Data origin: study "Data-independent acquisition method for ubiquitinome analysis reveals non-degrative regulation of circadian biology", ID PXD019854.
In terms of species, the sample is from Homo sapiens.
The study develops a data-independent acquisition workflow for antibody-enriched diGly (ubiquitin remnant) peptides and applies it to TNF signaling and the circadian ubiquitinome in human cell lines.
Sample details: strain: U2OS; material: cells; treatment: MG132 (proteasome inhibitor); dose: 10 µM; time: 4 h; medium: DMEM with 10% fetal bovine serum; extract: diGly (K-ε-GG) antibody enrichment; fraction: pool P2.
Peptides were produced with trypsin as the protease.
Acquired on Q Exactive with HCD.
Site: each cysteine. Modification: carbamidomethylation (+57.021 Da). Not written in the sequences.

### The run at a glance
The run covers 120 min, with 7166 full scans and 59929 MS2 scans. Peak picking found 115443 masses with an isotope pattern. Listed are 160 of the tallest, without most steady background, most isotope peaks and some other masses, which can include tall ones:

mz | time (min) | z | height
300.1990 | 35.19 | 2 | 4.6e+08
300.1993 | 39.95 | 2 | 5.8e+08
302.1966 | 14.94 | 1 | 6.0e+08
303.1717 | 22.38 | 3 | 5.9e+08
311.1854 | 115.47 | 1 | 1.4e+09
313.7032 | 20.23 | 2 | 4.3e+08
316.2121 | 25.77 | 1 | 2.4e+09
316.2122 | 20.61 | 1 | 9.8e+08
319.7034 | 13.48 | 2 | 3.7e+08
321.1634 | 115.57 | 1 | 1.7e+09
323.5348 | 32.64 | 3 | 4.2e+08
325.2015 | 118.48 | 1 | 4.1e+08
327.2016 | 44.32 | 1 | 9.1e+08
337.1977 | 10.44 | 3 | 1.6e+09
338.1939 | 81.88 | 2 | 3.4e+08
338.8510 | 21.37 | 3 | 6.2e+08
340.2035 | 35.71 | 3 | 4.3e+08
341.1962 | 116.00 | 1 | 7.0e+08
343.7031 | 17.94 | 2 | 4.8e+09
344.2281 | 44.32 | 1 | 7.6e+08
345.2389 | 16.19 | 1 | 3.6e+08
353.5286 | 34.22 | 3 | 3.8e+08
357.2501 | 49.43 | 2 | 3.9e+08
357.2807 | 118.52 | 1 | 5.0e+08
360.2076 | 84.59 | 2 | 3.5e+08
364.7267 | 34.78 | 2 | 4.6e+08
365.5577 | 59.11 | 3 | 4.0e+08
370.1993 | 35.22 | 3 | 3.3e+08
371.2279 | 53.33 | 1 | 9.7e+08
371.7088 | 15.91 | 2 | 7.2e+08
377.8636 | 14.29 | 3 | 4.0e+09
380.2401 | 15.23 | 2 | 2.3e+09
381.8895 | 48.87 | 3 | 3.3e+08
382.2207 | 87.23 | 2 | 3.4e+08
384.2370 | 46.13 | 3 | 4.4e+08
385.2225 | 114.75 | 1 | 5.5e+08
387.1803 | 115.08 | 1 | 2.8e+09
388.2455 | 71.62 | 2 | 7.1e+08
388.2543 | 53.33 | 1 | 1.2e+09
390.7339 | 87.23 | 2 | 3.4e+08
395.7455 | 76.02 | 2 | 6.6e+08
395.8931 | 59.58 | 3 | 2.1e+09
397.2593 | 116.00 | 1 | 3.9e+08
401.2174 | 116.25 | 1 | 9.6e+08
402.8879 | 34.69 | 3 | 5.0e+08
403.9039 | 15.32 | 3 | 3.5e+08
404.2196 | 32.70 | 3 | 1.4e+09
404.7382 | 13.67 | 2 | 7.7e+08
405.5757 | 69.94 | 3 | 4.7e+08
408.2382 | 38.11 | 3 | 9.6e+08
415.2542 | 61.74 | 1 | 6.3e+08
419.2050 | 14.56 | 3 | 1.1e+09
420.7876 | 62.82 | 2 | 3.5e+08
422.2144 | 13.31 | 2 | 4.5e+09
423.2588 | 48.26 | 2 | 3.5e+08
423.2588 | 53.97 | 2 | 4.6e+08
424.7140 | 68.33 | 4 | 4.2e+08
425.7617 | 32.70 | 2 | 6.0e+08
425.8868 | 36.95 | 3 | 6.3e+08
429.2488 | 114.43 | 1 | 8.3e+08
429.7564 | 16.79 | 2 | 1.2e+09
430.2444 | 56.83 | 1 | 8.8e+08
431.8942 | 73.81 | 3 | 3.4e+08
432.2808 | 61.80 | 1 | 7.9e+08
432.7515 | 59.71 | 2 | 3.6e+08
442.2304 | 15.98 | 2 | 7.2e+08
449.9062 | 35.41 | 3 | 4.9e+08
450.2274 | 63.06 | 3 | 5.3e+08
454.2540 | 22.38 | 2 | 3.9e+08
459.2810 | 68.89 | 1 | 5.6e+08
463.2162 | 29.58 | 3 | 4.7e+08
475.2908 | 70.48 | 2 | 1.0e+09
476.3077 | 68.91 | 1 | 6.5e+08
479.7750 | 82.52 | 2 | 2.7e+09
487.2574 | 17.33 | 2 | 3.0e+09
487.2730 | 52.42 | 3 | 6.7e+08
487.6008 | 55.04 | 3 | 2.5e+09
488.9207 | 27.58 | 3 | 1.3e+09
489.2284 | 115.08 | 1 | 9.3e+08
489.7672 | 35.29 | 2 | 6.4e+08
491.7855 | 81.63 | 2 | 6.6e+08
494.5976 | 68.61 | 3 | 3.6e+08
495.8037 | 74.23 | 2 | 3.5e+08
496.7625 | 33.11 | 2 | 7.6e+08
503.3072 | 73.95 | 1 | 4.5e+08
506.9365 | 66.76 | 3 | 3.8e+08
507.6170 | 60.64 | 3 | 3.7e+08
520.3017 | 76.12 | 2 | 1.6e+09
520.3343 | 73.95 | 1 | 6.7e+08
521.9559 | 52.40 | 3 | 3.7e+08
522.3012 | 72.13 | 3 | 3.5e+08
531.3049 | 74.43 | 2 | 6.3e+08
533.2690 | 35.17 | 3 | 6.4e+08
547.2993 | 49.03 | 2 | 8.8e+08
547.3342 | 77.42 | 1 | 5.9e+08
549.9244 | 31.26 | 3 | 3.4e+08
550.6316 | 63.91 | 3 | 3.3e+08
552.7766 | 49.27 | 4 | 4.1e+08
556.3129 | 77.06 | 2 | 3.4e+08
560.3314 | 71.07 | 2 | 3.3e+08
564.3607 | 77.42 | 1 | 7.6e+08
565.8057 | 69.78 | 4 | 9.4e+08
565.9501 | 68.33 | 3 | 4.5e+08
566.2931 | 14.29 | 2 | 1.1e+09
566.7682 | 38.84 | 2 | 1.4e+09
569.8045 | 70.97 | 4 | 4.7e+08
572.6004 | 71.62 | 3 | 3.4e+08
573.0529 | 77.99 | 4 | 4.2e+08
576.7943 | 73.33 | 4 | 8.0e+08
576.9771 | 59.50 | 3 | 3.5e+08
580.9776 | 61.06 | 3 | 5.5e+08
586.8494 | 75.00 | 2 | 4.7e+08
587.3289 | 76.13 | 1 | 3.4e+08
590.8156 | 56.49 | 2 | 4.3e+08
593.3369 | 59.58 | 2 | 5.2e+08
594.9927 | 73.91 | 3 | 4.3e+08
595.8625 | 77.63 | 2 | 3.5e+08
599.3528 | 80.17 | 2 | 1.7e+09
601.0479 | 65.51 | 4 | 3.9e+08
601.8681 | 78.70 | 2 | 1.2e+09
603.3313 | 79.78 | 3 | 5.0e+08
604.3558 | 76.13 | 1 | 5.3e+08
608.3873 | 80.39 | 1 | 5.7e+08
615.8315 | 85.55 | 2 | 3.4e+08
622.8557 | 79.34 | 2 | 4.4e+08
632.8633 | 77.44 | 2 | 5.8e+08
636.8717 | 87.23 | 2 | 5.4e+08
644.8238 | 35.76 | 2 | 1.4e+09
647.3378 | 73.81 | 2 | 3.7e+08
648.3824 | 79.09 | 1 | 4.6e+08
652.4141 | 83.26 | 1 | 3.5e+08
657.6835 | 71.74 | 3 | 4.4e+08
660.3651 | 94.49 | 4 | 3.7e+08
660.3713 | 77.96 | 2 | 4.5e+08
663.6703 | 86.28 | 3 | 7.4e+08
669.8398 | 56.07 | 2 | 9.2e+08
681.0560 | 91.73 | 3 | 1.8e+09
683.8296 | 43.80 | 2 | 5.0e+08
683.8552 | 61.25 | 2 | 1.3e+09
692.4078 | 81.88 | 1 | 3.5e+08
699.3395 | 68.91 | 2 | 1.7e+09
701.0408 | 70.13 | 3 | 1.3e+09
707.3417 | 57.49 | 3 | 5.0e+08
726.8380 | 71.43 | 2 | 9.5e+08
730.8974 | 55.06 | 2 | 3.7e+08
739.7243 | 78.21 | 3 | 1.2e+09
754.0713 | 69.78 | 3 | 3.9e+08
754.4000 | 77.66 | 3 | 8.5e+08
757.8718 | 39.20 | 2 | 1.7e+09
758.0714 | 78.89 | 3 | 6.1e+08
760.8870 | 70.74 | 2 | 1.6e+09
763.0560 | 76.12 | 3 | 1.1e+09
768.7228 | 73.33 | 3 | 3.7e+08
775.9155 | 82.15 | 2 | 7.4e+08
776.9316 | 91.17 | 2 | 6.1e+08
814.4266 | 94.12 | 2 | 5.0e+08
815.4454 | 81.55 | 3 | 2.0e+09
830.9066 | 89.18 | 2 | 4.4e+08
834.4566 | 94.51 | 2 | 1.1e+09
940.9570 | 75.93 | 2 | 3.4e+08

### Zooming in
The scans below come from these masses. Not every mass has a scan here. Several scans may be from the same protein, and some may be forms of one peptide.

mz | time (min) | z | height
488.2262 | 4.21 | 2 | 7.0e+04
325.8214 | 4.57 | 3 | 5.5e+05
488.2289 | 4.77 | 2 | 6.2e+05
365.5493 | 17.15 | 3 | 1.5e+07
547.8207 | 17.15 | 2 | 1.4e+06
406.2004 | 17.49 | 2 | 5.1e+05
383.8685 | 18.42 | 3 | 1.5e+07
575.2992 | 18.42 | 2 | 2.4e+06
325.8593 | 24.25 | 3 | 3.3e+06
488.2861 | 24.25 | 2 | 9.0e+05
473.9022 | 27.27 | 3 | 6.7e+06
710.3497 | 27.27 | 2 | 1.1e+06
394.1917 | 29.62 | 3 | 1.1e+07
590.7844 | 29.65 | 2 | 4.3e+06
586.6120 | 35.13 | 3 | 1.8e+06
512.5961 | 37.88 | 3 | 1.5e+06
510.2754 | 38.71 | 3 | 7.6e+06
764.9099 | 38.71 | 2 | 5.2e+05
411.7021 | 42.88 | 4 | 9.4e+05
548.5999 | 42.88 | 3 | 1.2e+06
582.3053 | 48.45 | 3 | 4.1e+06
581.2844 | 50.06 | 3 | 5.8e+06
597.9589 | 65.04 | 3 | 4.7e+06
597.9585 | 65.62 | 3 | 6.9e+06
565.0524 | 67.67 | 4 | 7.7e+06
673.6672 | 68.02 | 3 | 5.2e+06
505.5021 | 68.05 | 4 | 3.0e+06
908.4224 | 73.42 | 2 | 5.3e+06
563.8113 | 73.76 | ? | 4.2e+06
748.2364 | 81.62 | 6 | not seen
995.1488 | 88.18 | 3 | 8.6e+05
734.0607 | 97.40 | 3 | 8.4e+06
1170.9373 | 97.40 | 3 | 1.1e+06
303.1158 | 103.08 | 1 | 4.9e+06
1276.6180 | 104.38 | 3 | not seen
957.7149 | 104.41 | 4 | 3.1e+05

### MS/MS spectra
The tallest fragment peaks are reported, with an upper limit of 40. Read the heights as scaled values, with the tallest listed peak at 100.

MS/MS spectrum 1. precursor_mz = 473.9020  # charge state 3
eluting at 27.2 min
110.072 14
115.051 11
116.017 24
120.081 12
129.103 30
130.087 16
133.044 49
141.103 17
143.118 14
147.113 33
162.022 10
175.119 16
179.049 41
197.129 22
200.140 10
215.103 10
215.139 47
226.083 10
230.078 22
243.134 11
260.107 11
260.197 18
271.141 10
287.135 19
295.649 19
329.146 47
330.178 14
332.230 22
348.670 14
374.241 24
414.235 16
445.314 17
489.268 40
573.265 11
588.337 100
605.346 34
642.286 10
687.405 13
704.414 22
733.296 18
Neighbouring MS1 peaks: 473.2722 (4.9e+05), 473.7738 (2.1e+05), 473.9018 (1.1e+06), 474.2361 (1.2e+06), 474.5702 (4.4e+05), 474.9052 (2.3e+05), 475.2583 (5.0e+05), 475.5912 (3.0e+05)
Fragment ions:
129.103	y1-H2O
130.087	y1-NH3
133.044	immonium C(cam)
147.113	y1
260.197	y2
287.135	b4++
329.146	internal VDN
330.178	b2
374.241	y3
489.268	y4
573.265	b4
588.337	y5
687.405	y6
733.296	b5
Likeliest peptide: SK(+114.04)ENCVVDNIK [99%]

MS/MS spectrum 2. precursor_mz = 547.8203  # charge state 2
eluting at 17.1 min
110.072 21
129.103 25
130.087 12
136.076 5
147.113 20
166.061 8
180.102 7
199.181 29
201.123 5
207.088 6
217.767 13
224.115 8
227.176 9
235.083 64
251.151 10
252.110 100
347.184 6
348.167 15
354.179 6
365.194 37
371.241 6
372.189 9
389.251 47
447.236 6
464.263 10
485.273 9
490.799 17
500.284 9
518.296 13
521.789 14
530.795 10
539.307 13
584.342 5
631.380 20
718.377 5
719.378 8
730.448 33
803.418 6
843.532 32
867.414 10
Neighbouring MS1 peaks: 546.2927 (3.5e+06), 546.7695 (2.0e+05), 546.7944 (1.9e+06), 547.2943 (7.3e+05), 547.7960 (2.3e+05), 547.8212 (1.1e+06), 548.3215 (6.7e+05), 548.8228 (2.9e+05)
Fragment ions:
110.072	immonium H
129.103	y1-H2O
130.087	y1-NH3
147.113	y1
224.115	a2
235.083	b2-NH3
251.151	internal HL
252.110	b2
347.184	b3-H2O
348.167	b3-NH3
354.179	internal EK(+114.04)-H2O
365.194	b3
371.241	y2-H2O
372.189	internal EK(+114.04)
389.251	y2
447.236	b4-NH3
464.263	b4
485.273	internal LEK(+114.04)
490.799	y7++
500.284	y3-H2O
518.296	y3
539.307	precursor-NH3++
584.342	internal VLEK(+114.04)
631.380	y4
730.448	y5
843.532	y6
Likeliest peptide: NHLVLEK(+114.04)K [99%]

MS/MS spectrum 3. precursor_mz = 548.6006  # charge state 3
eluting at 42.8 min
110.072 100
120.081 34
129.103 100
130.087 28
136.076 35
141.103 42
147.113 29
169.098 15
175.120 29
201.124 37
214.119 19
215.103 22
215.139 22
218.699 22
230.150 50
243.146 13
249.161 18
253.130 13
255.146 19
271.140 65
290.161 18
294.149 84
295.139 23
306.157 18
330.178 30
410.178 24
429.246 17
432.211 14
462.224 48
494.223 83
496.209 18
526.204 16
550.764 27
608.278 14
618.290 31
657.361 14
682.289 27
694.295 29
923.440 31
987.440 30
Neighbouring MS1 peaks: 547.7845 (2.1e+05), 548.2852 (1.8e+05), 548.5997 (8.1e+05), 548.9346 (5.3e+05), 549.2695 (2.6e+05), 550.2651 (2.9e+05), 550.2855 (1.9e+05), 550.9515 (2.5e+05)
Fragment ions:
110.072	immonium H
129.103	y1-H2O
130.087	y1-NH3
141.103	internal PA-CO
147.113	y1
169.098	internal PA
215.103	internal VD
230.150	y2-CH4SO
294.149	y2
306.157	internal PAH
330.178	b2
410.178	y6++
429.246	b3
432.211	y4-CH4SO
462.224	y8-CH4SO++
494.223	y8++
496.209	y4
526.204	internal HWSD
550.764	y9++
608.278	y10++
618.290	y5-CH4SO
657.361	b5
682.289	y5
694.295	internal PAHWSD
923.440	y8-CH4SO
987.440	y8
Likeliest peptide: SK(+114.04)VDIPAHWSDM(+15.99)K [99%]

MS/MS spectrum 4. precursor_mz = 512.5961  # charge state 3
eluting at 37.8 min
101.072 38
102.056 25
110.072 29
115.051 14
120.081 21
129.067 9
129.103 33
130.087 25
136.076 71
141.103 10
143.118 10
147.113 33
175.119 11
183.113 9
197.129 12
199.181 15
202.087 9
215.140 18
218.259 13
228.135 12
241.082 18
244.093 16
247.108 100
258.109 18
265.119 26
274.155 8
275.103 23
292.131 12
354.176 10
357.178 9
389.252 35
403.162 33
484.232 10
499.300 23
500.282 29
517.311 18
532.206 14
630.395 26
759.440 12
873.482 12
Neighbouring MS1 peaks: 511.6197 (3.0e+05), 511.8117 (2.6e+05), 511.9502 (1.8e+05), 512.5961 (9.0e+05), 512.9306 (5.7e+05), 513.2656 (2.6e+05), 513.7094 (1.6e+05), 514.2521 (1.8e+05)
Fragment ions:
101.072	immonium Q
102.056	a1
129.103	y1-H2O
130.087	y1-NH3
136.076	immonium Y
147.113	y1
228.135	internal LN
244.093	internal NE
258.109	internal QE
265.119	a2
275.103	b2-H2O
292.131	internal YQ
357.178	internal ELN
389.252	y2
403.162	b3-H2O
499.300	y3-H2O
500.282	y3-NH3
517.311	y3
532.206	b4-H2O
630.395	y4
759.440	y5
873.482	y6
Likeliest peptide: EYQELNELQK(+114.04)K [99%]

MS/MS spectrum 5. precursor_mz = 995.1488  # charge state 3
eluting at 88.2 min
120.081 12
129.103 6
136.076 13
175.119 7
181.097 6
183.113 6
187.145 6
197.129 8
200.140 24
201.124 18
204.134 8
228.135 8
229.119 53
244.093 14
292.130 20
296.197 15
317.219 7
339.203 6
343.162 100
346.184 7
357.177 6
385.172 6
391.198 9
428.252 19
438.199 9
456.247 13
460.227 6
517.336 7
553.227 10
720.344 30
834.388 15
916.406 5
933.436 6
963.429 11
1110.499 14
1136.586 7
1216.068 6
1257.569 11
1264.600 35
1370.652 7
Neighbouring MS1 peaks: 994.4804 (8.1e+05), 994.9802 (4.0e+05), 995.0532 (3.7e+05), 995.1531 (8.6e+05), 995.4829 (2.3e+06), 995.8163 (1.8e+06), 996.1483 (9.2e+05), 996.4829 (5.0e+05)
Fragment ions:
120.081	immonium F
136.076	immonium Y
175.119	y1
200.140	internal NL-CO
201.124	a2
228.135	internal NL
229.119	b2
244.093	internal EN
343.162	b3
346.184	y4
357.177	internal ENL
428.252	a4
438.199	internal PPGAD
456.247	b4
460.227	y5
553.227	internal PPGADD
720.344	y7
834.388	y8
963.429	y9
1110.499	y10
1216.068	y21++
1257.569	y11
1264.600	y22++
1370.652	y12
Likeliest peptide: VENLPPGADDYSLK(+114.04)LFFENPYNGGGR [99%]

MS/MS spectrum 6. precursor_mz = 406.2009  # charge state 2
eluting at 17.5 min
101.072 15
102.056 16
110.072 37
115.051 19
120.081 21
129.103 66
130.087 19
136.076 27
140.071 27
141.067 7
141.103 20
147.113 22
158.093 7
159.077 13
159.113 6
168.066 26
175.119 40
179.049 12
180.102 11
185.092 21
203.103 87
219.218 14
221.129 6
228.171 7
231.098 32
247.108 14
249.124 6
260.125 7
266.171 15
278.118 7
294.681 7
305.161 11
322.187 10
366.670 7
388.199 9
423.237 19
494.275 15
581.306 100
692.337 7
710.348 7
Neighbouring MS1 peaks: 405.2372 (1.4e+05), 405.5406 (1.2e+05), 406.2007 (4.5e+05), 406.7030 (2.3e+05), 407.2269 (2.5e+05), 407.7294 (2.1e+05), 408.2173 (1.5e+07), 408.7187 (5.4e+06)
Fragment ions:
102.056	immonium E
120.081	immonium F
141.067	internal SA-H2O
158.093	y1-NH3
159.077	internal SA
175.119	y1
203.103	a2
221.129	internal TF-CO
231.098	b2
249.124	internal TF
260.125	internal SAT
305.161	y2-NH3
322.187	y2
423.237	y3
494.275	y4
581.306	y5
692.337	y6-H2O
710.348	y6
Likeliest peptide: TESATFR [99%]

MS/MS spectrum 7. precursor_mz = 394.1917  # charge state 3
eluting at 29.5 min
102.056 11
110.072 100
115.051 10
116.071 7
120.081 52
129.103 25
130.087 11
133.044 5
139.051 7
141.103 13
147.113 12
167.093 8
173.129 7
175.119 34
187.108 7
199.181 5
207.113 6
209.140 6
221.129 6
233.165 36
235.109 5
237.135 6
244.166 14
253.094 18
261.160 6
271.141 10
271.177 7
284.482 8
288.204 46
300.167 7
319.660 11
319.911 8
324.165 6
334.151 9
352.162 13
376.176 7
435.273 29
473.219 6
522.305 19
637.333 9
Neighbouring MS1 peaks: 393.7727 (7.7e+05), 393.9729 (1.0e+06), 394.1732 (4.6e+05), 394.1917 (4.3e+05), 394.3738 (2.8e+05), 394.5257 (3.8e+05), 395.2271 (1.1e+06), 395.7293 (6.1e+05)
Fragment ions:
102.056	immonium E
120.081	immonium F
175.119	y1
271.177	y2-NH3
288.204	y2
300.167	b2
435.273	y3
522.305	y4
637.333	y5
Likeliest peptide: GK(+114.04)EDDSFLR [99%]

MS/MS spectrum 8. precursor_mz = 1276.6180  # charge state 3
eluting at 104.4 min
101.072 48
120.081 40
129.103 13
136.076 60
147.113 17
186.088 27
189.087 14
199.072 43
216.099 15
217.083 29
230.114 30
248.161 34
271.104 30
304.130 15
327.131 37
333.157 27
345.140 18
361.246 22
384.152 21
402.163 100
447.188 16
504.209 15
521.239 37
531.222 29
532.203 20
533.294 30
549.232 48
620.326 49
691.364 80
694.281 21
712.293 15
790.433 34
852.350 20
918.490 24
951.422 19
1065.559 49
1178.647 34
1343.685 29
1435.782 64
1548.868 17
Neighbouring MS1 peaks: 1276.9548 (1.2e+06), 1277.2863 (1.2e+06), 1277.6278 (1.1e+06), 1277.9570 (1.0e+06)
Fragment ions:
101.072	immonium Q
120.081	immonium F
129.103	y1-H2O
136.076	immonium Y
147.113	y1
186.088	internal QG
189.087	a2
199.072	b2-H2O
216.099	internal ASG
217.083	b2
230.114	internal TQ
248.161	y2
327.131	b3-H2O
333.157	internal QGF
345.140	b3
361.246	y3
384.152	b4-H2O
402.163	b4
521.239	a5
531.222	b5-H2O
532.203	b5-NH3
533.294	y5
549.232	b5
620.326	y6
691.364	y7
694.281	b6-H2O
712.293	b6
790.433	y8
852.350	b8-H2O
918.490	y9
951.422	b9-H2O
1065.559	y10
1178.647	y11
1435.782	y14
1548.868	y15
Likeliest peptide: DTQGFYGTVSSPDSGVYEM(+15.99)K(+114.04)IGSIIFQVASGDITK [99%]

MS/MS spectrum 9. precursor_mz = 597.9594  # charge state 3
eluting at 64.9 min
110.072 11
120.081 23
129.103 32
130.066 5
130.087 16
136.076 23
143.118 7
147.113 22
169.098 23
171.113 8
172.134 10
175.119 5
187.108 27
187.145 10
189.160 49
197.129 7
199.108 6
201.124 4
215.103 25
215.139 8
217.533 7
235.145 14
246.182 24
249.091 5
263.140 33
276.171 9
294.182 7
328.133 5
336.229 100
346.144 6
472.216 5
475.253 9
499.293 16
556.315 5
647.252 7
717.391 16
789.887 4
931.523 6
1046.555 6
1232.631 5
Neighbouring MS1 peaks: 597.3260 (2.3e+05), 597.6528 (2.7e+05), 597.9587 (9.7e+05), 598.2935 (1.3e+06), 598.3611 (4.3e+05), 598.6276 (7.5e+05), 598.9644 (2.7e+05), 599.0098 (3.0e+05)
Fragment ions:
129.103	y1-H2O
130.087	y1-NH3
147.113	y1
187.108	a2
215.103	b2
246.182	y2
328.133	internal PTM(+15.99)-H2O
346.144	internal PTM(+15.99)
472.216	internal K(+114.04)ND
475.253	y4
647.252	internal PTM(+15.99)WD
717.391	y5
931.523	y7
1046.555	y8
1232.631	y9
Likeliest peptide: VDPTM(+15.99)WDTIK(+114.04)NDVK [99%]

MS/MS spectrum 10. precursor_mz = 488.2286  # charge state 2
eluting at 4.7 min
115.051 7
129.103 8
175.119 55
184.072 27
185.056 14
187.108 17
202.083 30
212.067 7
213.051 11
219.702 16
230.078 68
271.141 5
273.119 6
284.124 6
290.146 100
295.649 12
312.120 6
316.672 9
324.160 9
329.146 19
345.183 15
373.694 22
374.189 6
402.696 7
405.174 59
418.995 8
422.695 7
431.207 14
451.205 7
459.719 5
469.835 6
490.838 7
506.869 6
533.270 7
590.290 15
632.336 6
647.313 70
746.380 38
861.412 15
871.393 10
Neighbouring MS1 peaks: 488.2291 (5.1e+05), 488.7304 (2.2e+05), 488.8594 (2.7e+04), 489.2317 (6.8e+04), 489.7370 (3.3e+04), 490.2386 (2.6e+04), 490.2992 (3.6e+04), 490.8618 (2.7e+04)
Fragment ions:
175.119	y1
202.083	a2
212.067	b2-H2O
213.051	b2-NH3
230.078	b2
273.119	y2-NH3
290.146	y2
312.120	b3-NH3
324.160	y4++
329.146	b3
373.694	y5++
405.174	y3
422.695	y6-NH3++
431.207	y6++
647.313	y4
746.380	y5
861.412	y6
Likeliest peptide: NDVK(+114.04)DDR [99%]

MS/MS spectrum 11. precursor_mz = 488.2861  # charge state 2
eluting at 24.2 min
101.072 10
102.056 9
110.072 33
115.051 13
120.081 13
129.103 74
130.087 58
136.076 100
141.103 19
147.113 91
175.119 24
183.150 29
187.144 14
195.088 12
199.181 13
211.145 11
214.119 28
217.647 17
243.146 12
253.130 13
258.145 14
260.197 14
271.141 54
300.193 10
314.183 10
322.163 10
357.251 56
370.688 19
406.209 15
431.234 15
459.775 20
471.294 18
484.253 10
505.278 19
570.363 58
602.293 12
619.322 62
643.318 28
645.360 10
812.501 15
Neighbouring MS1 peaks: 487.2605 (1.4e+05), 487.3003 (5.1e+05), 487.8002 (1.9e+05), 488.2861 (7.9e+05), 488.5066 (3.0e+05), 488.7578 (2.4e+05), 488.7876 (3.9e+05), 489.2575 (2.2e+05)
Fragment ions:
129.103	y1-H2O
130.087	y1-NH3
136.076	immonium Y
147.113	y1
183.150	internal PI-CO
211.145	internal PI
214.119	internal VN
260.197	y2
357.251	y3
406.209	b2
471.294	y4
505.278	b3
570.363	y5
602.293	b4-NH3
619.322	b4
812.501	y6
Likeliest peptide: YK(+114.04)VNPIK [99%]

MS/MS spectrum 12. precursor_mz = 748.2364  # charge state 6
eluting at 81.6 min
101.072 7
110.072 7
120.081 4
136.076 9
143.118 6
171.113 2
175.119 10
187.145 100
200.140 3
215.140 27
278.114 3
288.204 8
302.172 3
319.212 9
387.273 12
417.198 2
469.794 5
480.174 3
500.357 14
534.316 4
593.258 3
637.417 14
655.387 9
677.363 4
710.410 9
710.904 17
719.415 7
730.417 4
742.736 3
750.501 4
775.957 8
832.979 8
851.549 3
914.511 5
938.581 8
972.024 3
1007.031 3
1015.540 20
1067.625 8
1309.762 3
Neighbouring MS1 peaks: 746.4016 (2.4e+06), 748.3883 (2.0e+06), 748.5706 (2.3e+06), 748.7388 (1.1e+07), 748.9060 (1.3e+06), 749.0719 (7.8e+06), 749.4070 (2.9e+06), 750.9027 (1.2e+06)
Fragment ions: -
Likeliest peptide: not identified

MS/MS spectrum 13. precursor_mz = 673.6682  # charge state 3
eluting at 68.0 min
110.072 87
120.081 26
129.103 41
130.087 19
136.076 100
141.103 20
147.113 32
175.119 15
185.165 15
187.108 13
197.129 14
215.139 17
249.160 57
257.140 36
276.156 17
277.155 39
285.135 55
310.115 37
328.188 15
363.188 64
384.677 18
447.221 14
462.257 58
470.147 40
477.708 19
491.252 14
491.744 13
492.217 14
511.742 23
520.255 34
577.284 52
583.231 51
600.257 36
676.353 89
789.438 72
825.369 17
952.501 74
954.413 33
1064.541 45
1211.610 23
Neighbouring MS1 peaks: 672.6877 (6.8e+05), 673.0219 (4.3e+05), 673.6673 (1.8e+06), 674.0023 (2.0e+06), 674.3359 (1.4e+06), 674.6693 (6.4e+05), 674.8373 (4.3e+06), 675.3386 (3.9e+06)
Fragment ions:
110.072	immonium H
129.103	y1-H2O
130.087	y1-NH3
136.076	immonium Y
147.113	y1
187.108	internal VS
249.160	internal IY-CO
276.156	y2
277.155	internal IY
310.115	b3
328.188	internal LVD
363.188	y3
462.257	y4
470.147	b4
477.708	b7++
491.252	internal YLVD
577.284	y5
583.231	b5
676.353	y6
789.438	y7
825.369	b6
952.501	y8
954.413	b7
Likeliest peptide: DGHCLK(+114.04)EIYLVDVSEK [99%]

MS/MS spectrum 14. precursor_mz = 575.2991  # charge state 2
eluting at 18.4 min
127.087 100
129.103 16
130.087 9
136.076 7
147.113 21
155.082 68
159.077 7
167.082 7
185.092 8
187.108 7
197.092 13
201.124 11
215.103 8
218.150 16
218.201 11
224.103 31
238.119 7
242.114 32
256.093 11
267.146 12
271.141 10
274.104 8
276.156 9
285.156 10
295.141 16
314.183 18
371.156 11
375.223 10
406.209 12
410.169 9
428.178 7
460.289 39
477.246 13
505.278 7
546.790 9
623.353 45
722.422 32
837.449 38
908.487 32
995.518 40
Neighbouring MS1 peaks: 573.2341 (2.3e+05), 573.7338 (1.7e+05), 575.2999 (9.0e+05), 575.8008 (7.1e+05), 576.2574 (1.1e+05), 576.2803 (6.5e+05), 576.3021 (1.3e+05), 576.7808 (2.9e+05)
Fragment ions:
127.087	a2
129.103	y1-H2O
130.087	y1-NH3
136.076	immonium Y
147.113	y1
155.082	b2
159.077	internal SA
167.082	internal PS-H2O
185.092	internal PS
187.108	internal DV-CO
201.124	y2-NH3
215.103	internal DV
218.150	y2
224.103	b3-H2O
242.114	b3
256.093	internal SAD-H2O
274.104	internal SAD
295.141	b4-H2O
314.183	internal K(+114.04)A
371.156	internal PSAD
406.209	internal YK(+114.04)
410.169	b5-H2O
428.178	b5
460.289	y3
477.246	internal YK(+114.04)A
505.278	internal VYK(+114.04)
546.790	y9++
623.353	y4
722.422	y5
837.449	y6
908.487	y7
995.518	y8
Likeliest peptide: GPSADVYK(+114.04)AK [99%]

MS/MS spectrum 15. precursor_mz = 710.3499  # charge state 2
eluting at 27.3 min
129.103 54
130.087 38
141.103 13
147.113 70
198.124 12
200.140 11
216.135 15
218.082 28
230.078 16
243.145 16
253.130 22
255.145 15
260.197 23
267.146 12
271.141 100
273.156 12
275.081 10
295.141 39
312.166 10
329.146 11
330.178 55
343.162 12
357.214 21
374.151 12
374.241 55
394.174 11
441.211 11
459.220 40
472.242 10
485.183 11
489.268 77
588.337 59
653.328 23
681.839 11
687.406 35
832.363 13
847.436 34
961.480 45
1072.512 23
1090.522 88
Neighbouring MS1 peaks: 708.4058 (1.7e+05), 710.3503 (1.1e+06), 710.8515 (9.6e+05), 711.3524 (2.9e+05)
Same neutral mass as scan 1, in a different charge state and at about the same time. Recurring here: that scan's b2, y1, y2, y3, y4, y5 and y6.
Fragment ions:
129.103	y1-H2O
130.087	y1-NH3
147.113	y1
230.078	internal DN
260.197	y2
275.081	internal NC
312.166	b2-H2O
329.146	internal VDN
330.178	b2
343.162	internal DNI
357.214	y3-NH3
374.151	internal NCV
374.241	y3
441.211	b3-H2O
459.220	b3
472.242	y4-NH3
489.268	y4
588.337	y5
687.406	y6
832.363	b6
847.436	y7
961.480	y8
1072.512	y9-H2O
1090.522	y9
Likeliest peptide: SK(+114.04)ENCVVDNIK [99%]

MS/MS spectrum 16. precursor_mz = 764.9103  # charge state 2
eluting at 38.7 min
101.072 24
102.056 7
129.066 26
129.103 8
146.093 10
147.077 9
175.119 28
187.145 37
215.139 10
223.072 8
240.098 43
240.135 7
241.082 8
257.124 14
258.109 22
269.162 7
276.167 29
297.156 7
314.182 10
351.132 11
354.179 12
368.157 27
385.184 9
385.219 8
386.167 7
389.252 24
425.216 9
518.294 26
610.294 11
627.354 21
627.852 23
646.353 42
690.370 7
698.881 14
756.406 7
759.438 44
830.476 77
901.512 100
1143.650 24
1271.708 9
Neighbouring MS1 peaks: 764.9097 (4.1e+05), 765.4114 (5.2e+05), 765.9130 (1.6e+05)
Fragment ions:
101.072	immonium Q
102.056	a1
175.119	y1
187.145	internal LT-CO
215.139	internal LT
240.098	b2-H2O
241.082	b2-NH3
257.124	internal QQ
258.109	b2
276.167	y2
314.182	internal K(+114.04)A
368.157	b3-H2O
385.219	internal K(+114.04)AA
386.167	b3
389.252	y3
518.294	y4
610.294	b4-H2O
627.354	y10-H2O++
627.852	y10-H2O++ 13C
646.353	y5
759.438	y6
830.476	y7
901.512	y8
1143.650	y9
1271.708	y10
Likeliest peptide: EQQK(+114.04)AALQELTR [99%]

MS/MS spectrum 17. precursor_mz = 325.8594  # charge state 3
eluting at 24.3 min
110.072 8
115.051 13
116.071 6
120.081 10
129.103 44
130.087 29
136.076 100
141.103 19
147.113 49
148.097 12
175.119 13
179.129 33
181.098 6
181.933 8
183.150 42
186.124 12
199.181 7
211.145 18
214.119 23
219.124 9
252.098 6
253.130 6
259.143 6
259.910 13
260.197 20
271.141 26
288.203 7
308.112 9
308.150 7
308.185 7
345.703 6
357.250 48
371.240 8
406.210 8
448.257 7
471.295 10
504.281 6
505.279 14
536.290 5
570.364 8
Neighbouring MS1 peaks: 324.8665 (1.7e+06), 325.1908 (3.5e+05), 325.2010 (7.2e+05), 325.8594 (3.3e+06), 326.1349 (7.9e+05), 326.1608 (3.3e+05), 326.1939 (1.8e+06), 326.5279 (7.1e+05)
The same neutral mass as scan 11, at another charge and at about the same time. Shared peaks include scan 11's b2, b3, y1, y2, y3, y4 and y5.
Fragment ions:
129.103	y1-H2O
130.087	y1-NH3
136.076	immonium Y
147.113	y1
179.129	y3++
183.150	internal PI-CO
186.124	internal VN-CO
211.145	internal PI
214.119	internal VN
260.197	y2
357.250	y3
406.210	b2
471.295	y4
505.279	b3
570.364	y5
Likeliest peptide: YK(+114.04)VNPIK [99%]

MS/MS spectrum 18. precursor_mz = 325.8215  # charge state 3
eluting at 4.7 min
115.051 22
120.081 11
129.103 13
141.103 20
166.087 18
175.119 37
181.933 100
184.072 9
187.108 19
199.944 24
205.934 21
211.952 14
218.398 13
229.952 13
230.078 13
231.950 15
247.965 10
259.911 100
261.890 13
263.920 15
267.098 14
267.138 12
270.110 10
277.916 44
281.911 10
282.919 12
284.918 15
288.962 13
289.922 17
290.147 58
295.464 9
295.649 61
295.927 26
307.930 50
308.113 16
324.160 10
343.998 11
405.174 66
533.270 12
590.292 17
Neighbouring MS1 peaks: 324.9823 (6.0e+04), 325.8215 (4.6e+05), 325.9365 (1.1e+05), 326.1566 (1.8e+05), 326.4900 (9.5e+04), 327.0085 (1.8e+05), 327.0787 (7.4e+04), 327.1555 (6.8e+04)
The same neutral mass as scan 10, at another charge and at about the same time. Recurring here: that scan's b2, y1, y2, y3 and y4++.
Fragment ions:
175.119	y1
230.078	b2
290.147	y2
324.160	y4++
405.174	y3
Likeliest peptide: NDVK(+114.04)DDR [99%]

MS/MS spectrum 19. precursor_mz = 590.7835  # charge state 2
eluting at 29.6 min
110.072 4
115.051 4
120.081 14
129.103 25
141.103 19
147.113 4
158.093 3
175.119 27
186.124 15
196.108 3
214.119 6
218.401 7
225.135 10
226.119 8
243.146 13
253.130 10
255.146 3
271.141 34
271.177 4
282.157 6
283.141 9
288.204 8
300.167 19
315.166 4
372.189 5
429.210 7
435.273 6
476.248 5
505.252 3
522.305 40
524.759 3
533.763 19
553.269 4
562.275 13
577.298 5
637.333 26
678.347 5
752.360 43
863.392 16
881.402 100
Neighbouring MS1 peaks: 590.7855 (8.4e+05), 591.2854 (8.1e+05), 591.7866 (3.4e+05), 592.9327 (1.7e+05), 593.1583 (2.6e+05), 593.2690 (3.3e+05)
Same neutral mass as scan 7, in a different charge state and at about the same time. The peaks in common include that scan's b2, y1, y2, y3, y4 and y5.
Fragment ions:
120.081	immonium F
158.093	y1-NH3
175.119	y1
271.177	y2-NH3
282.157	b2-H2O
283.141	b2-NH3
288.204	y2
300.167	b2
372.189	internal K(+114.04)E
429.210	b3
435.273	y3
522.305	y4
553.269	y8-H2O++
562.275	y8++
637.333	y5
752.360	y6
863.392	y7-H2O
881.402	y7
Likeliest peptide: GK(+114.04)EDDSFLR [99%]

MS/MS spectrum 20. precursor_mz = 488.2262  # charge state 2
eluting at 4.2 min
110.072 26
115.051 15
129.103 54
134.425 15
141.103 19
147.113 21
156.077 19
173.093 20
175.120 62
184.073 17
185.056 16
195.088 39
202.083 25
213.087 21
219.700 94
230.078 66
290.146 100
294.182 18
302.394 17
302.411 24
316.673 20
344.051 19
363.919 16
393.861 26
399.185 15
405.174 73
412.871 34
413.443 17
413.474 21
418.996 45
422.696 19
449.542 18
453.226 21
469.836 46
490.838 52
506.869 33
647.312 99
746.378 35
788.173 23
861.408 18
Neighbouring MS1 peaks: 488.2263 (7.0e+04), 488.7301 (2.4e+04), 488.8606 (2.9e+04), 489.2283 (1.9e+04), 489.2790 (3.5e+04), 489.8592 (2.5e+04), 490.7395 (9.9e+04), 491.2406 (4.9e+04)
Same precursor as scan 10. Recurring here: that scan's b2, y1, y2, y3, y4, y5 and y6.
Fragment ions:
175.120	y1
202.083	a2
230.078	b2
290.146	y2
405.174	y3
422.696	y6-NH3++
647.312	y4
746.378	y5
861.408	y6
Likeliest peptide: NDVK(+114.04)DDR [90%]

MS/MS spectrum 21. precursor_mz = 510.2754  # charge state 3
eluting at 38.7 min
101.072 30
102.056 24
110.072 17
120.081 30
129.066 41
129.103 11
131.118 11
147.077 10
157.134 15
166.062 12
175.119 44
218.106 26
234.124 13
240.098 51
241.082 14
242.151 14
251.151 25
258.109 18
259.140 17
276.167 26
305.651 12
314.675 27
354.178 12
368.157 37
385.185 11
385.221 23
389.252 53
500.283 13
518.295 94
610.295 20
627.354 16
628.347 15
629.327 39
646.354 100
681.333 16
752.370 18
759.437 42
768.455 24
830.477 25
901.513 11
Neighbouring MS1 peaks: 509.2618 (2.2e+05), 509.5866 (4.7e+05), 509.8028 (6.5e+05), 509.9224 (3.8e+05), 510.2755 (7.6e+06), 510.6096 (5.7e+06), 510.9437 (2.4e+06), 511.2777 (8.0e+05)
Same neutral mass as scan 16, in a different charge state and at about the same time. Shared peaks include that scan's y1, y2, y3, y4, y5, y6, y7 and y8.
Fragment ions:
101.072	immonium Q
102.056	a1
175.119	y1
240.098	b2-H2O
241.082	b2-NH3
242.151	internal LQ
258.109	b2
259.140	y2-NH3
276.167	y2
305.651	b4-H2O++
314.675	y5-H2O++
368.157	b3-H2O
385.221	internal K(+114.04)AA
389.252	y3
500.283	y4-H2O
518.295	y4
610.295	b4-H2O
627.354	y10-H2O++
628.347	y5-H2O
629.327	y5-NH3
646.354	y5
681.333	b5-H2O
752.370	b6-H2O
759.437	y6
830.477	y7
901.513	y8
Likeliest peptide: EQQK(+114.04)AALQELTR [99%]

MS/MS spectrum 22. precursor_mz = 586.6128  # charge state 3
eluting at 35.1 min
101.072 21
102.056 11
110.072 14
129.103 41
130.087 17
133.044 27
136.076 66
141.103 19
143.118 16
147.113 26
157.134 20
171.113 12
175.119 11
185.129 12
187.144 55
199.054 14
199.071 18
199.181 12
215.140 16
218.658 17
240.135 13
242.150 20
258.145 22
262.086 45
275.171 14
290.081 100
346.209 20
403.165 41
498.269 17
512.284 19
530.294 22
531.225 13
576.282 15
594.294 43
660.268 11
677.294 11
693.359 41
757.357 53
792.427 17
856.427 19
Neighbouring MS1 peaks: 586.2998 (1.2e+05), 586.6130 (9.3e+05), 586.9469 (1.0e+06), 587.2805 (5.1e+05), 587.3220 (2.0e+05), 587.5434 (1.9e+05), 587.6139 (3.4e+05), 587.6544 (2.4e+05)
Fragment ions:
101.072	immonium Q
102.056	immonium E
129.103	y1-H2O
130.087	y1-NH3
133.044	a1
136.076	immonium Y
147.113	y1
242.150	internal IQ
258.145	y2-NH3
262.086	a2
275.171	y2
290.081	b2
346.209	y3
403.165	b3
530.294	y5-CH4SO
531.225	b4
576.282	y5-H2O
594.294	y5
660.268	b5
693.359	y6-CH4SO
757.357	y6
792.427	y7-CH4SO
856.427	y7
Likeliest peptide: CEIQEK(+114.04)VYTM(+15.99)AQK [99%]

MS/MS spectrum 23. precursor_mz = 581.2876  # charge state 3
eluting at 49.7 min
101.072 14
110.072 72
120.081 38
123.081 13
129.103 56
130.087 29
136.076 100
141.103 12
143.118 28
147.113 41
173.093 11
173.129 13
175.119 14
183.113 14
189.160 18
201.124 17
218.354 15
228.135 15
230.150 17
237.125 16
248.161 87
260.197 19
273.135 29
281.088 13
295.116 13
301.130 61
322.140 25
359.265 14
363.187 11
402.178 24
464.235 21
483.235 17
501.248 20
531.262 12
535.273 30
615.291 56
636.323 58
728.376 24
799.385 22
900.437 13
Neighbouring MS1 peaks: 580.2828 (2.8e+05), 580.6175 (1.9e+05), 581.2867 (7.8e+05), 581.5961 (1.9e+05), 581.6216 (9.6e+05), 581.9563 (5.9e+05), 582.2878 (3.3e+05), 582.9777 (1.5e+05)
Fragment ions:
110.072	immonium H
129.103	y1-H2O
130.087	y1-NH3
136.076	immonium Y
147.113	y1
173.093	y3-H2O++
173.129	internal TV-CO
183.113	internal TV-H2O
201.124	internal TV
228.135	internal NL
230.150	y2-H2O
248.161	y2
273.135	a2
301.130	b2
363.187	y3
402.178	b3
464.235	y4
483.235	b4-H2O
501.248	b4
535.273	y5
615.291	b5
636.323	y6
728.376	b6
799.385	y7
900.437	y8
Likeliest peptide: HYTVNLNTYTATDTK [99%]

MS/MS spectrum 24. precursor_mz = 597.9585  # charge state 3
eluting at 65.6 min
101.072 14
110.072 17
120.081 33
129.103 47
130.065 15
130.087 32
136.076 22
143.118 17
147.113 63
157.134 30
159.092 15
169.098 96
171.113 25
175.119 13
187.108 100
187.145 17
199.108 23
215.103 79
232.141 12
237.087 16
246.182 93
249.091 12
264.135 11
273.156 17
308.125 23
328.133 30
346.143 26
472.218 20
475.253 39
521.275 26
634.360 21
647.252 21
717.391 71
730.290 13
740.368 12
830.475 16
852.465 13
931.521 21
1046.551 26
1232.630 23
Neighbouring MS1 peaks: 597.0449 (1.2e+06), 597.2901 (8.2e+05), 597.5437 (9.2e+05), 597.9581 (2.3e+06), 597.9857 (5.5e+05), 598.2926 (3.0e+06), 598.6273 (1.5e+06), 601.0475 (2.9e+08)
Same precursor as scan 9. Recurring here: that scan's b2, y1, y2, y4, y5, y7, y8 and y9.
Fragment ions:
129.103	y1-H2O
130.087	y1-NH3
147.113	y1
159.092	immonium W
171.113	internal PT-CO
187.108	a2
199.108	internal PT
215.103	b2
246.182	y2
249.091	internal TM(+15.99)
328.133	internal PTM(+15.99)-H2O
346.143	internal PTM(+15.99)
472.218	internal K(+114.04)ND
475.253	y4
647.252	internal PTM(+15.99)WD
717.391	y5
830.475	y6
931.521	y7
1046.551	y8
1232.630	y9
Likeliest peptide: VDPTM(+15.99)WDTIK(+114.04)NDVK [99%]

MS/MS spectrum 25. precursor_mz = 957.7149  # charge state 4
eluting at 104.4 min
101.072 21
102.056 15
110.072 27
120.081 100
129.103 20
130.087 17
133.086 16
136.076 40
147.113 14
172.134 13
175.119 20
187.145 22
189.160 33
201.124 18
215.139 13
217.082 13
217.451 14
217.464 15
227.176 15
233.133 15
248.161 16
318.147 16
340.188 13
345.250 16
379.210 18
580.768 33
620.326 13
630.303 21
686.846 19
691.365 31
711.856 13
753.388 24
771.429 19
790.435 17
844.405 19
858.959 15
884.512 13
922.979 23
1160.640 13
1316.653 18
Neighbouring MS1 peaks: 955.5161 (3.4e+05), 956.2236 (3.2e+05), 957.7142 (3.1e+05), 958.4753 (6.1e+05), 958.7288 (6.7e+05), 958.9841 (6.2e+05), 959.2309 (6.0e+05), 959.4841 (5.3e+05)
The same neutral mass as scan 8, at another charge and at about the same time. Recurring here: scan 8's b2, y1, y2, y6, y7 and y8.
Fragment ions:
101.072	immonium Q
102.056	immonium E
120.081	immonium F
129.103	y1-H2O
130.087	y1-NH3
136.076	immonium Y
147.113	y1
217.082	b2
248.161	y2
620.326	y6
691.365	y7
790.435	y8
1160.640	y11-H2O
Likeliest peptide: DTQGFYGTVSSPDSGVYEM(+15.99)K(+114.04)IGSIIFQVASGDITK [60%]

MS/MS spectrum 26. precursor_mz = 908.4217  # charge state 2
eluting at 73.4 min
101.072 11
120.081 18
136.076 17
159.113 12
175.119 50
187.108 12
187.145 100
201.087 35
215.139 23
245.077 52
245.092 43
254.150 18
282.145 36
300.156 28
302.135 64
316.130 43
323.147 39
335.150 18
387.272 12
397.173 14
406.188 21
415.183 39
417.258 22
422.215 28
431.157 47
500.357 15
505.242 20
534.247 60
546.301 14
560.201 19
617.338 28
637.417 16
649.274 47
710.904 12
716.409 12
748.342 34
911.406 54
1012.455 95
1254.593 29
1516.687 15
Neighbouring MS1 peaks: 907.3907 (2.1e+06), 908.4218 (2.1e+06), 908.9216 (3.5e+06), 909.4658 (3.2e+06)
Fragment ions:
101.072	immonium Q
120.081	immonium F
136.076	immonium Y
159.113	internal SV-CO
175.119	y1
187.108	internal SV
201.087	b2
282.145	b3-H2O
300.156	b3
302.135	internal SVD
335.150	y2
397.173	b4-H2O
406.188	y3
415.183	b4
505.242	internal DFK(+114.04)
534.247	y4
649.274	y5
748.342	y6
911.406	y7
1012.455	y8
1254.593	y9
1516.687	y11
Likeliest peptide: (+42.01)-ASVDFK(+114.04)TYVDQACR [99%]

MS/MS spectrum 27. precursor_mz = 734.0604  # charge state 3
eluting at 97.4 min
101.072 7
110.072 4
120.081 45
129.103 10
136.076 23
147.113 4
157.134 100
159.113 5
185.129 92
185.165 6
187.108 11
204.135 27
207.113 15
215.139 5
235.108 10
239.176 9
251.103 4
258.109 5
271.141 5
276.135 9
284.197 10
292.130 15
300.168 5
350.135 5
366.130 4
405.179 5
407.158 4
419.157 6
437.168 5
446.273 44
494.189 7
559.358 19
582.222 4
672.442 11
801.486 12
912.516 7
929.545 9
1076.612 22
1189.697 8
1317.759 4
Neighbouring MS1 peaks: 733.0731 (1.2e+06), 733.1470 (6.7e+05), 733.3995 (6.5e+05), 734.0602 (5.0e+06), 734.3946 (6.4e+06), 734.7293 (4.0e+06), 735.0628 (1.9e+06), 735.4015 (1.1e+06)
Fragment ions:
101.072	immonium Q
120.081	immonium F
129.103	y1-H2O
136.076	immonium Y
147.113	y1
157.134	a2
185.129	b2
187.108	y2-NH3
204.135	y2
207.113	internal SF-CO
235.108	internal SF
258.109	internal QE
276.135	internal FQ
284.197	b3
292.130	internal YQ
300.168	internal K(+114.04)G
350.135	internal FSD
366.130	internal SDY
405.179	internal FQE
407.158	internal DYQ
437.168	internal SFSD
446.273	y3
494.189	internal SDYQ
559.358	y4
672.442	y5
801.486	y6
912.516	y7-NH3
929.545	y7
1076.612	y8
1189.697	y9
1317.759	y10
Likeliest peptide: ALVSFSDYQIFQELIK(+114.04)GK [99%]

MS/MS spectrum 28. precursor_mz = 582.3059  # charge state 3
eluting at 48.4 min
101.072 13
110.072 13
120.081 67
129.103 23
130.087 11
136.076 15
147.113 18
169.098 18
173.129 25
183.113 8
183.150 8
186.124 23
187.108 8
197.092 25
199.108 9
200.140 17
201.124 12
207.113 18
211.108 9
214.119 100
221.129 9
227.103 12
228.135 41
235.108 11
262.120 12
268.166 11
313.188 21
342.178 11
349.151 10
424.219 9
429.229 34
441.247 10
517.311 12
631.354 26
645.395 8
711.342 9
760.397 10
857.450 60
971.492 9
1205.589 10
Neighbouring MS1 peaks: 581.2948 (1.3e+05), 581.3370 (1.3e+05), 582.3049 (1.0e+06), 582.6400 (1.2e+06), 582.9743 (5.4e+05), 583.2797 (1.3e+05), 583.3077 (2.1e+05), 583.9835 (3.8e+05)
Fragment ions:
101.072	immonium Q
120.081	immonium F
129.103	y1-H2O
130.087	y1-NH3
147.113	y1
169.098	internal VS-H2O
186.124	a2
187.108	internal VS
197.092	b2-NH3
199.108	internal PE-CO
200.140	internal VQ-CO
207.113	internal SF-CO
214.119	b2
227.103	internal PE
228.135	internal VQ
235.108	internal SF
262.120	internal FN
313.188	b3
342.178	internal NVQ
349.151	internal SFN
424.219	b4-NH3
429.229	y6++
441.247	b4
517.311	y3
631.354	y4
711.342	internal PENK(+114.04)Q
760.397	y5
857.450	y6
971.492	y7
1205.589	y9
Likeliest peptide: VNVQVSFNPENK(+114.04)QK [99%]

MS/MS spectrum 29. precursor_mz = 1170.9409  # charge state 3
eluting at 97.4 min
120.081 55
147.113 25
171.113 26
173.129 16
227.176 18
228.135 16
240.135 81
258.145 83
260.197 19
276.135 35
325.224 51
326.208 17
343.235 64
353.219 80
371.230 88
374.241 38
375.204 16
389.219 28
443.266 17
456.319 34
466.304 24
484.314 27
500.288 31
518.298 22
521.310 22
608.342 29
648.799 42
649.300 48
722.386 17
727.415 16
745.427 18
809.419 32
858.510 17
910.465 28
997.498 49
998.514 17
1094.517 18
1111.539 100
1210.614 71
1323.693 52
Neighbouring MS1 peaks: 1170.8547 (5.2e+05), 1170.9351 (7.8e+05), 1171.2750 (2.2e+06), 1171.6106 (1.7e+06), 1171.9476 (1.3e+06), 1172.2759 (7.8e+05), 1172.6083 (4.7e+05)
Fragment ions:
120.081	immonium F
147.113	y1
171.113	b2
227.176	internal II
228.135	internal QV
240.135	b3-H2O
258.145	b3
260.197	y2
276.135	internal FQ
343.235	a4
353.219	b4-H2O
371.230	b4
374.241	y3
375.204	internal FQV
389.219	internal IFQ
456.319	a5
466.304	b5-H2O
484.314	b5
521.310	y4
608.342	y5
722.386	y6
809.419	y7
858.510	b8
910.465	y8
997.498	y9
1094.517	y10-NH3
1111.539	y10
1210.614	y11
1323.693	y12
Likeliest peptide: IGSIIFQVASGDITK(+114.04)EEADVIVNSTSNSFNLK [99%]

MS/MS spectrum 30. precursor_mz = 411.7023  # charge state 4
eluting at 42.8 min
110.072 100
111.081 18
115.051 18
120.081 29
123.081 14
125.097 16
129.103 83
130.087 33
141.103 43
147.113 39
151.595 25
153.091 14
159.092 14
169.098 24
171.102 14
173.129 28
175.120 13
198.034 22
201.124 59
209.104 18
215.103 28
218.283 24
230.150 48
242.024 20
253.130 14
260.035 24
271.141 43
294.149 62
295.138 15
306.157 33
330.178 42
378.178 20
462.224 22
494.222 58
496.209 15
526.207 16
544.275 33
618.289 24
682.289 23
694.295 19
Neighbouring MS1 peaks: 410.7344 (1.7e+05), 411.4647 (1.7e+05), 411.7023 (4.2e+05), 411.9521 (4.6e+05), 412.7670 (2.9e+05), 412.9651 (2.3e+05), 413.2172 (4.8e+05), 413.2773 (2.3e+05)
The same neutral mass as scan 3, in a different charge state and at about the same time. Shared peaks include that scan's b2, y1, y2, y4, y5 and y8++.
Fragment ions:
110.072	immonium H
129.103	y1-H2O
130.087	y1-NH3
147.113	y1
159.092	immonium W
230.150	y2-CH4SO
294.149	y2
306.157	internal PAH
330.178	b2
462.224	y8-CH4SO++
494.222	y8++
496.209	y4
526.207	internal HWSD
544.275	b4
618.289	y5-CH4SO
682.289	y5
694.295	internal PAHWSD
Likeliest peptide: SK(+114.04)VDIPAHWSDM(+15.99)K [99%]

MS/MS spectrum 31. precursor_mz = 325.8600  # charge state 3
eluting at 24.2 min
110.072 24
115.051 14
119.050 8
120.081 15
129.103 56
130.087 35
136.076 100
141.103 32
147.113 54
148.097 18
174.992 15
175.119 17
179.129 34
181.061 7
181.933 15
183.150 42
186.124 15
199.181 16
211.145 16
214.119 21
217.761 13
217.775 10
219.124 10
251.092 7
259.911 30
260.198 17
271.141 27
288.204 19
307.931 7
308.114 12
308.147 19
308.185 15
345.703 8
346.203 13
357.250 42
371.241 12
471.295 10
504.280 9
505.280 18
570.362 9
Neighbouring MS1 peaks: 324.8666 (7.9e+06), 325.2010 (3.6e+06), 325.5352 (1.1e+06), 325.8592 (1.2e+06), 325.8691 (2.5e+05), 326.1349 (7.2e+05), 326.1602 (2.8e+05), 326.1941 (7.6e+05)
Same neutral mass as scan 11, at another charge and at about the same time. Recurring here: scan 11's b3, y1, y2, y3, y4 and y5.
Fragment ions:
129.103	y1-H2O
130.087	y1-NH3
136.076	immonium Y
147.113	y1
179.129	y3++
260.198	y2
357.250	y3
471.295	y4
505.280	b3
570.362	y5
Likeliest peptide: YK(+114.04)VNPIK [99%]

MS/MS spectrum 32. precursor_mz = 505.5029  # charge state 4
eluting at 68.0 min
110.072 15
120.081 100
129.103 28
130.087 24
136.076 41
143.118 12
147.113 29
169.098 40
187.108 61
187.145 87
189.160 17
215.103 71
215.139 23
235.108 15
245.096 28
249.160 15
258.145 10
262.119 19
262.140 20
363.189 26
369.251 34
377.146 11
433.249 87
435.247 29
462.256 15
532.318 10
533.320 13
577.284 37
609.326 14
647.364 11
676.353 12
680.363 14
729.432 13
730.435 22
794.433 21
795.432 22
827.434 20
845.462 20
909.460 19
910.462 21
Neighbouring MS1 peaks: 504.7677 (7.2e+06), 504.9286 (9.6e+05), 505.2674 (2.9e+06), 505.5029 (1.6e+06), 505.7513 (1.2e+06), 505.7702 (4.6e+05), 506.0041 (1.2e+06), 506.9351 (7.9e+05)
The same neutral mass as scan 13, at another charge and at about the same time. The peaks in common include that scan's y1, y3, y4, y5 and y6.
Fragment ions:
110.072	immonium H
129.103	y1-H2O
130.087	y1-NH3
136.076	immonium Y
147.113	y1
258.145	y2-H2O
363.189	y3
462.256	y4
577.284	y5
676.353	y6
Likeliest peptide: DGHCLK(+114.04)EIYLVDVSEK [90%]

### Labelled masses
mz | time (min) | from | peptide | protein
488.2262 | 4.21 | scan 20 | NDVK(+114.04)DDR | PARP14
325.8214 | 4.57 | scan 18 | NDVK(+114.04)DDR | PARP14
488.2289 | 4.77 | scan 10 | NDVK(+114.04)DDR | PARP14
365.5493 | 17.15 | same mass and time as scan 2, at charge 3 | NHLVLEK(+114.04)K | PARP14
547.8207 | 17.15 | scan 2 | NHLVLEK(+114.04)K | PARP14
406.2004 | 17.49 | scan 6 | TESATFR | PARP14
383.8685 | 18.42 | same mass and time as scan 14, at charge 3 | GPSADVYK(+114.04)AK | PARP14
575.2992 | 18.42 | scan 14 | GPSADVYK(+114.04)AK | PARP14
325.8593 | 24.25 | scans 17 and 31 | YK(+114.04)VNPIK | PARP14
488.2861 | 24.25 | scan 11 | YK(+114.04)VNPIK | PARP14
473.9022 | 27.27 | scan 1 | SK(+114.04)ENCVVDNIK | POLR1B
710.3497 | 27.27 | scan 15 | SK(+114.04)ENCVVDNIK | POLR1B
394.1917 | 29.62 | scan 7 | GK(+114.04)EDDSFLR | POLR1B
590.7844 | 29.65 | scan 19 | GK(+114.04)EDDSFLR | POLR1B
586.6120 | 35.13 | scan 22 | CEIQEK(+114.04)VYTM(+15.99)AQK | PARP14
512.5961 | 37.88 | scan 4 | EYQELNELQK(+114.04)K | PARP14
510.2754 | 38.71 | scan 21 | EQQK(+114.04)AALQELTR | POLR1B
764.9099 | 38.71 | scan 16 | EQQK(+114.04)AALQELTR | POLR1B
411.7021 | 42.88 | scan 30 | SK(+114.04)VDIPAHWSDM(+15.99)K | PARP14
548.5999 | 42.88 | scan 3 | SK(+114.04)VDIPAHWSDM(+15.99)K | PARP14
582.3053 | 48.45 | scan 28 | VNVQVSFNPENK(+114.04)QK | PARP14
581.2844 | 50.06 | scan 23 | HYTVNLNTYTATDTK | PARP14
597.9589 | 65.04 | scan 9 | VDPTM(+15.99)WDTIK(+114.04)NDVK | PARP14
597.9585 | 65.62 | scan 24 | VDPTM(+15.99)WDTIK(+114.04)NDVK | PARP14
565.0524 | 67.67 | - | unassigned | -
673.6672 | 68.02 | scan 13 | DGHCLK(+114.04)EIYLVDVSEK | PARP14
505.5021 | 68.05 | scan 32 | DGHCLK(+114.04)EIYLVDVSEK | PARP14
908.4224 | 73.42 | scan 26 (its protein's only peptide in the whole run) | (+42.01)-ASVDFK(+114.04)TYVDQACR | NXT1 (rests on one peptide)
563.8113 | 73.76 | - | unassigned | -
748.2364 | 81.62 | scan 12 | unassigned | -
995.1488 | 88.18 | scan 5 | VENLPPGADDYSLK(+114.04)LFFENPYNGGGR | PARP14
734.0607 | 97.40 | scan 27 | ALVSFSDYQIFQELIK(+114.04)GK | POLR1B
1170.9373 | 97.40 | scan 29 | IGSIIFQVASGDITK(+114.04)EEADVIVNSTSNSFNLK | PARP14
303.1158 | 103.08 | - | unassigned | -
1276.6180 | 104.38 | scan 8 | DTQGFYGTVSSPDSGVYEM(+15.99)K(+114.04)IGSIIFQVASGDITK | PARP14
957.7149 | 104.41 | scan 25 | DTQGFYGTVSSPDSGVYEM(+15.99)K(+114.04)IGSIIFQVASGDITK (uncertain) | PARP14, if the peptide is right

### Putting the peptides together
- Scans 1, 7, 15, 16, 19, 21 and 27: 4 peptides of DNA-directed RNA polymerase I subunit RPA2 (POLR1B, Q9H9Y6). These scans cover residues 29-40, 255-279 and 843-853 of its 1135 residues.
- Scans 2, 3, 4, 5, 6, 8, 9, 10, 11, 13, 14, 17, 18, 20, 22, 23, 24, 28, 29, 30, 31 and 32: 15 peptides of Protein mono-ADP-ribosyltransferase PARP14 (PARP14, Q460N5). These scans cover residues 232-257, 398-421, 512-534, 700-713, 950-965, 1204-1255, 1416-1430, 1471-1481, 1575-1589 and 1601-1613 of its 1801 residues. Scan 25 may belong here too.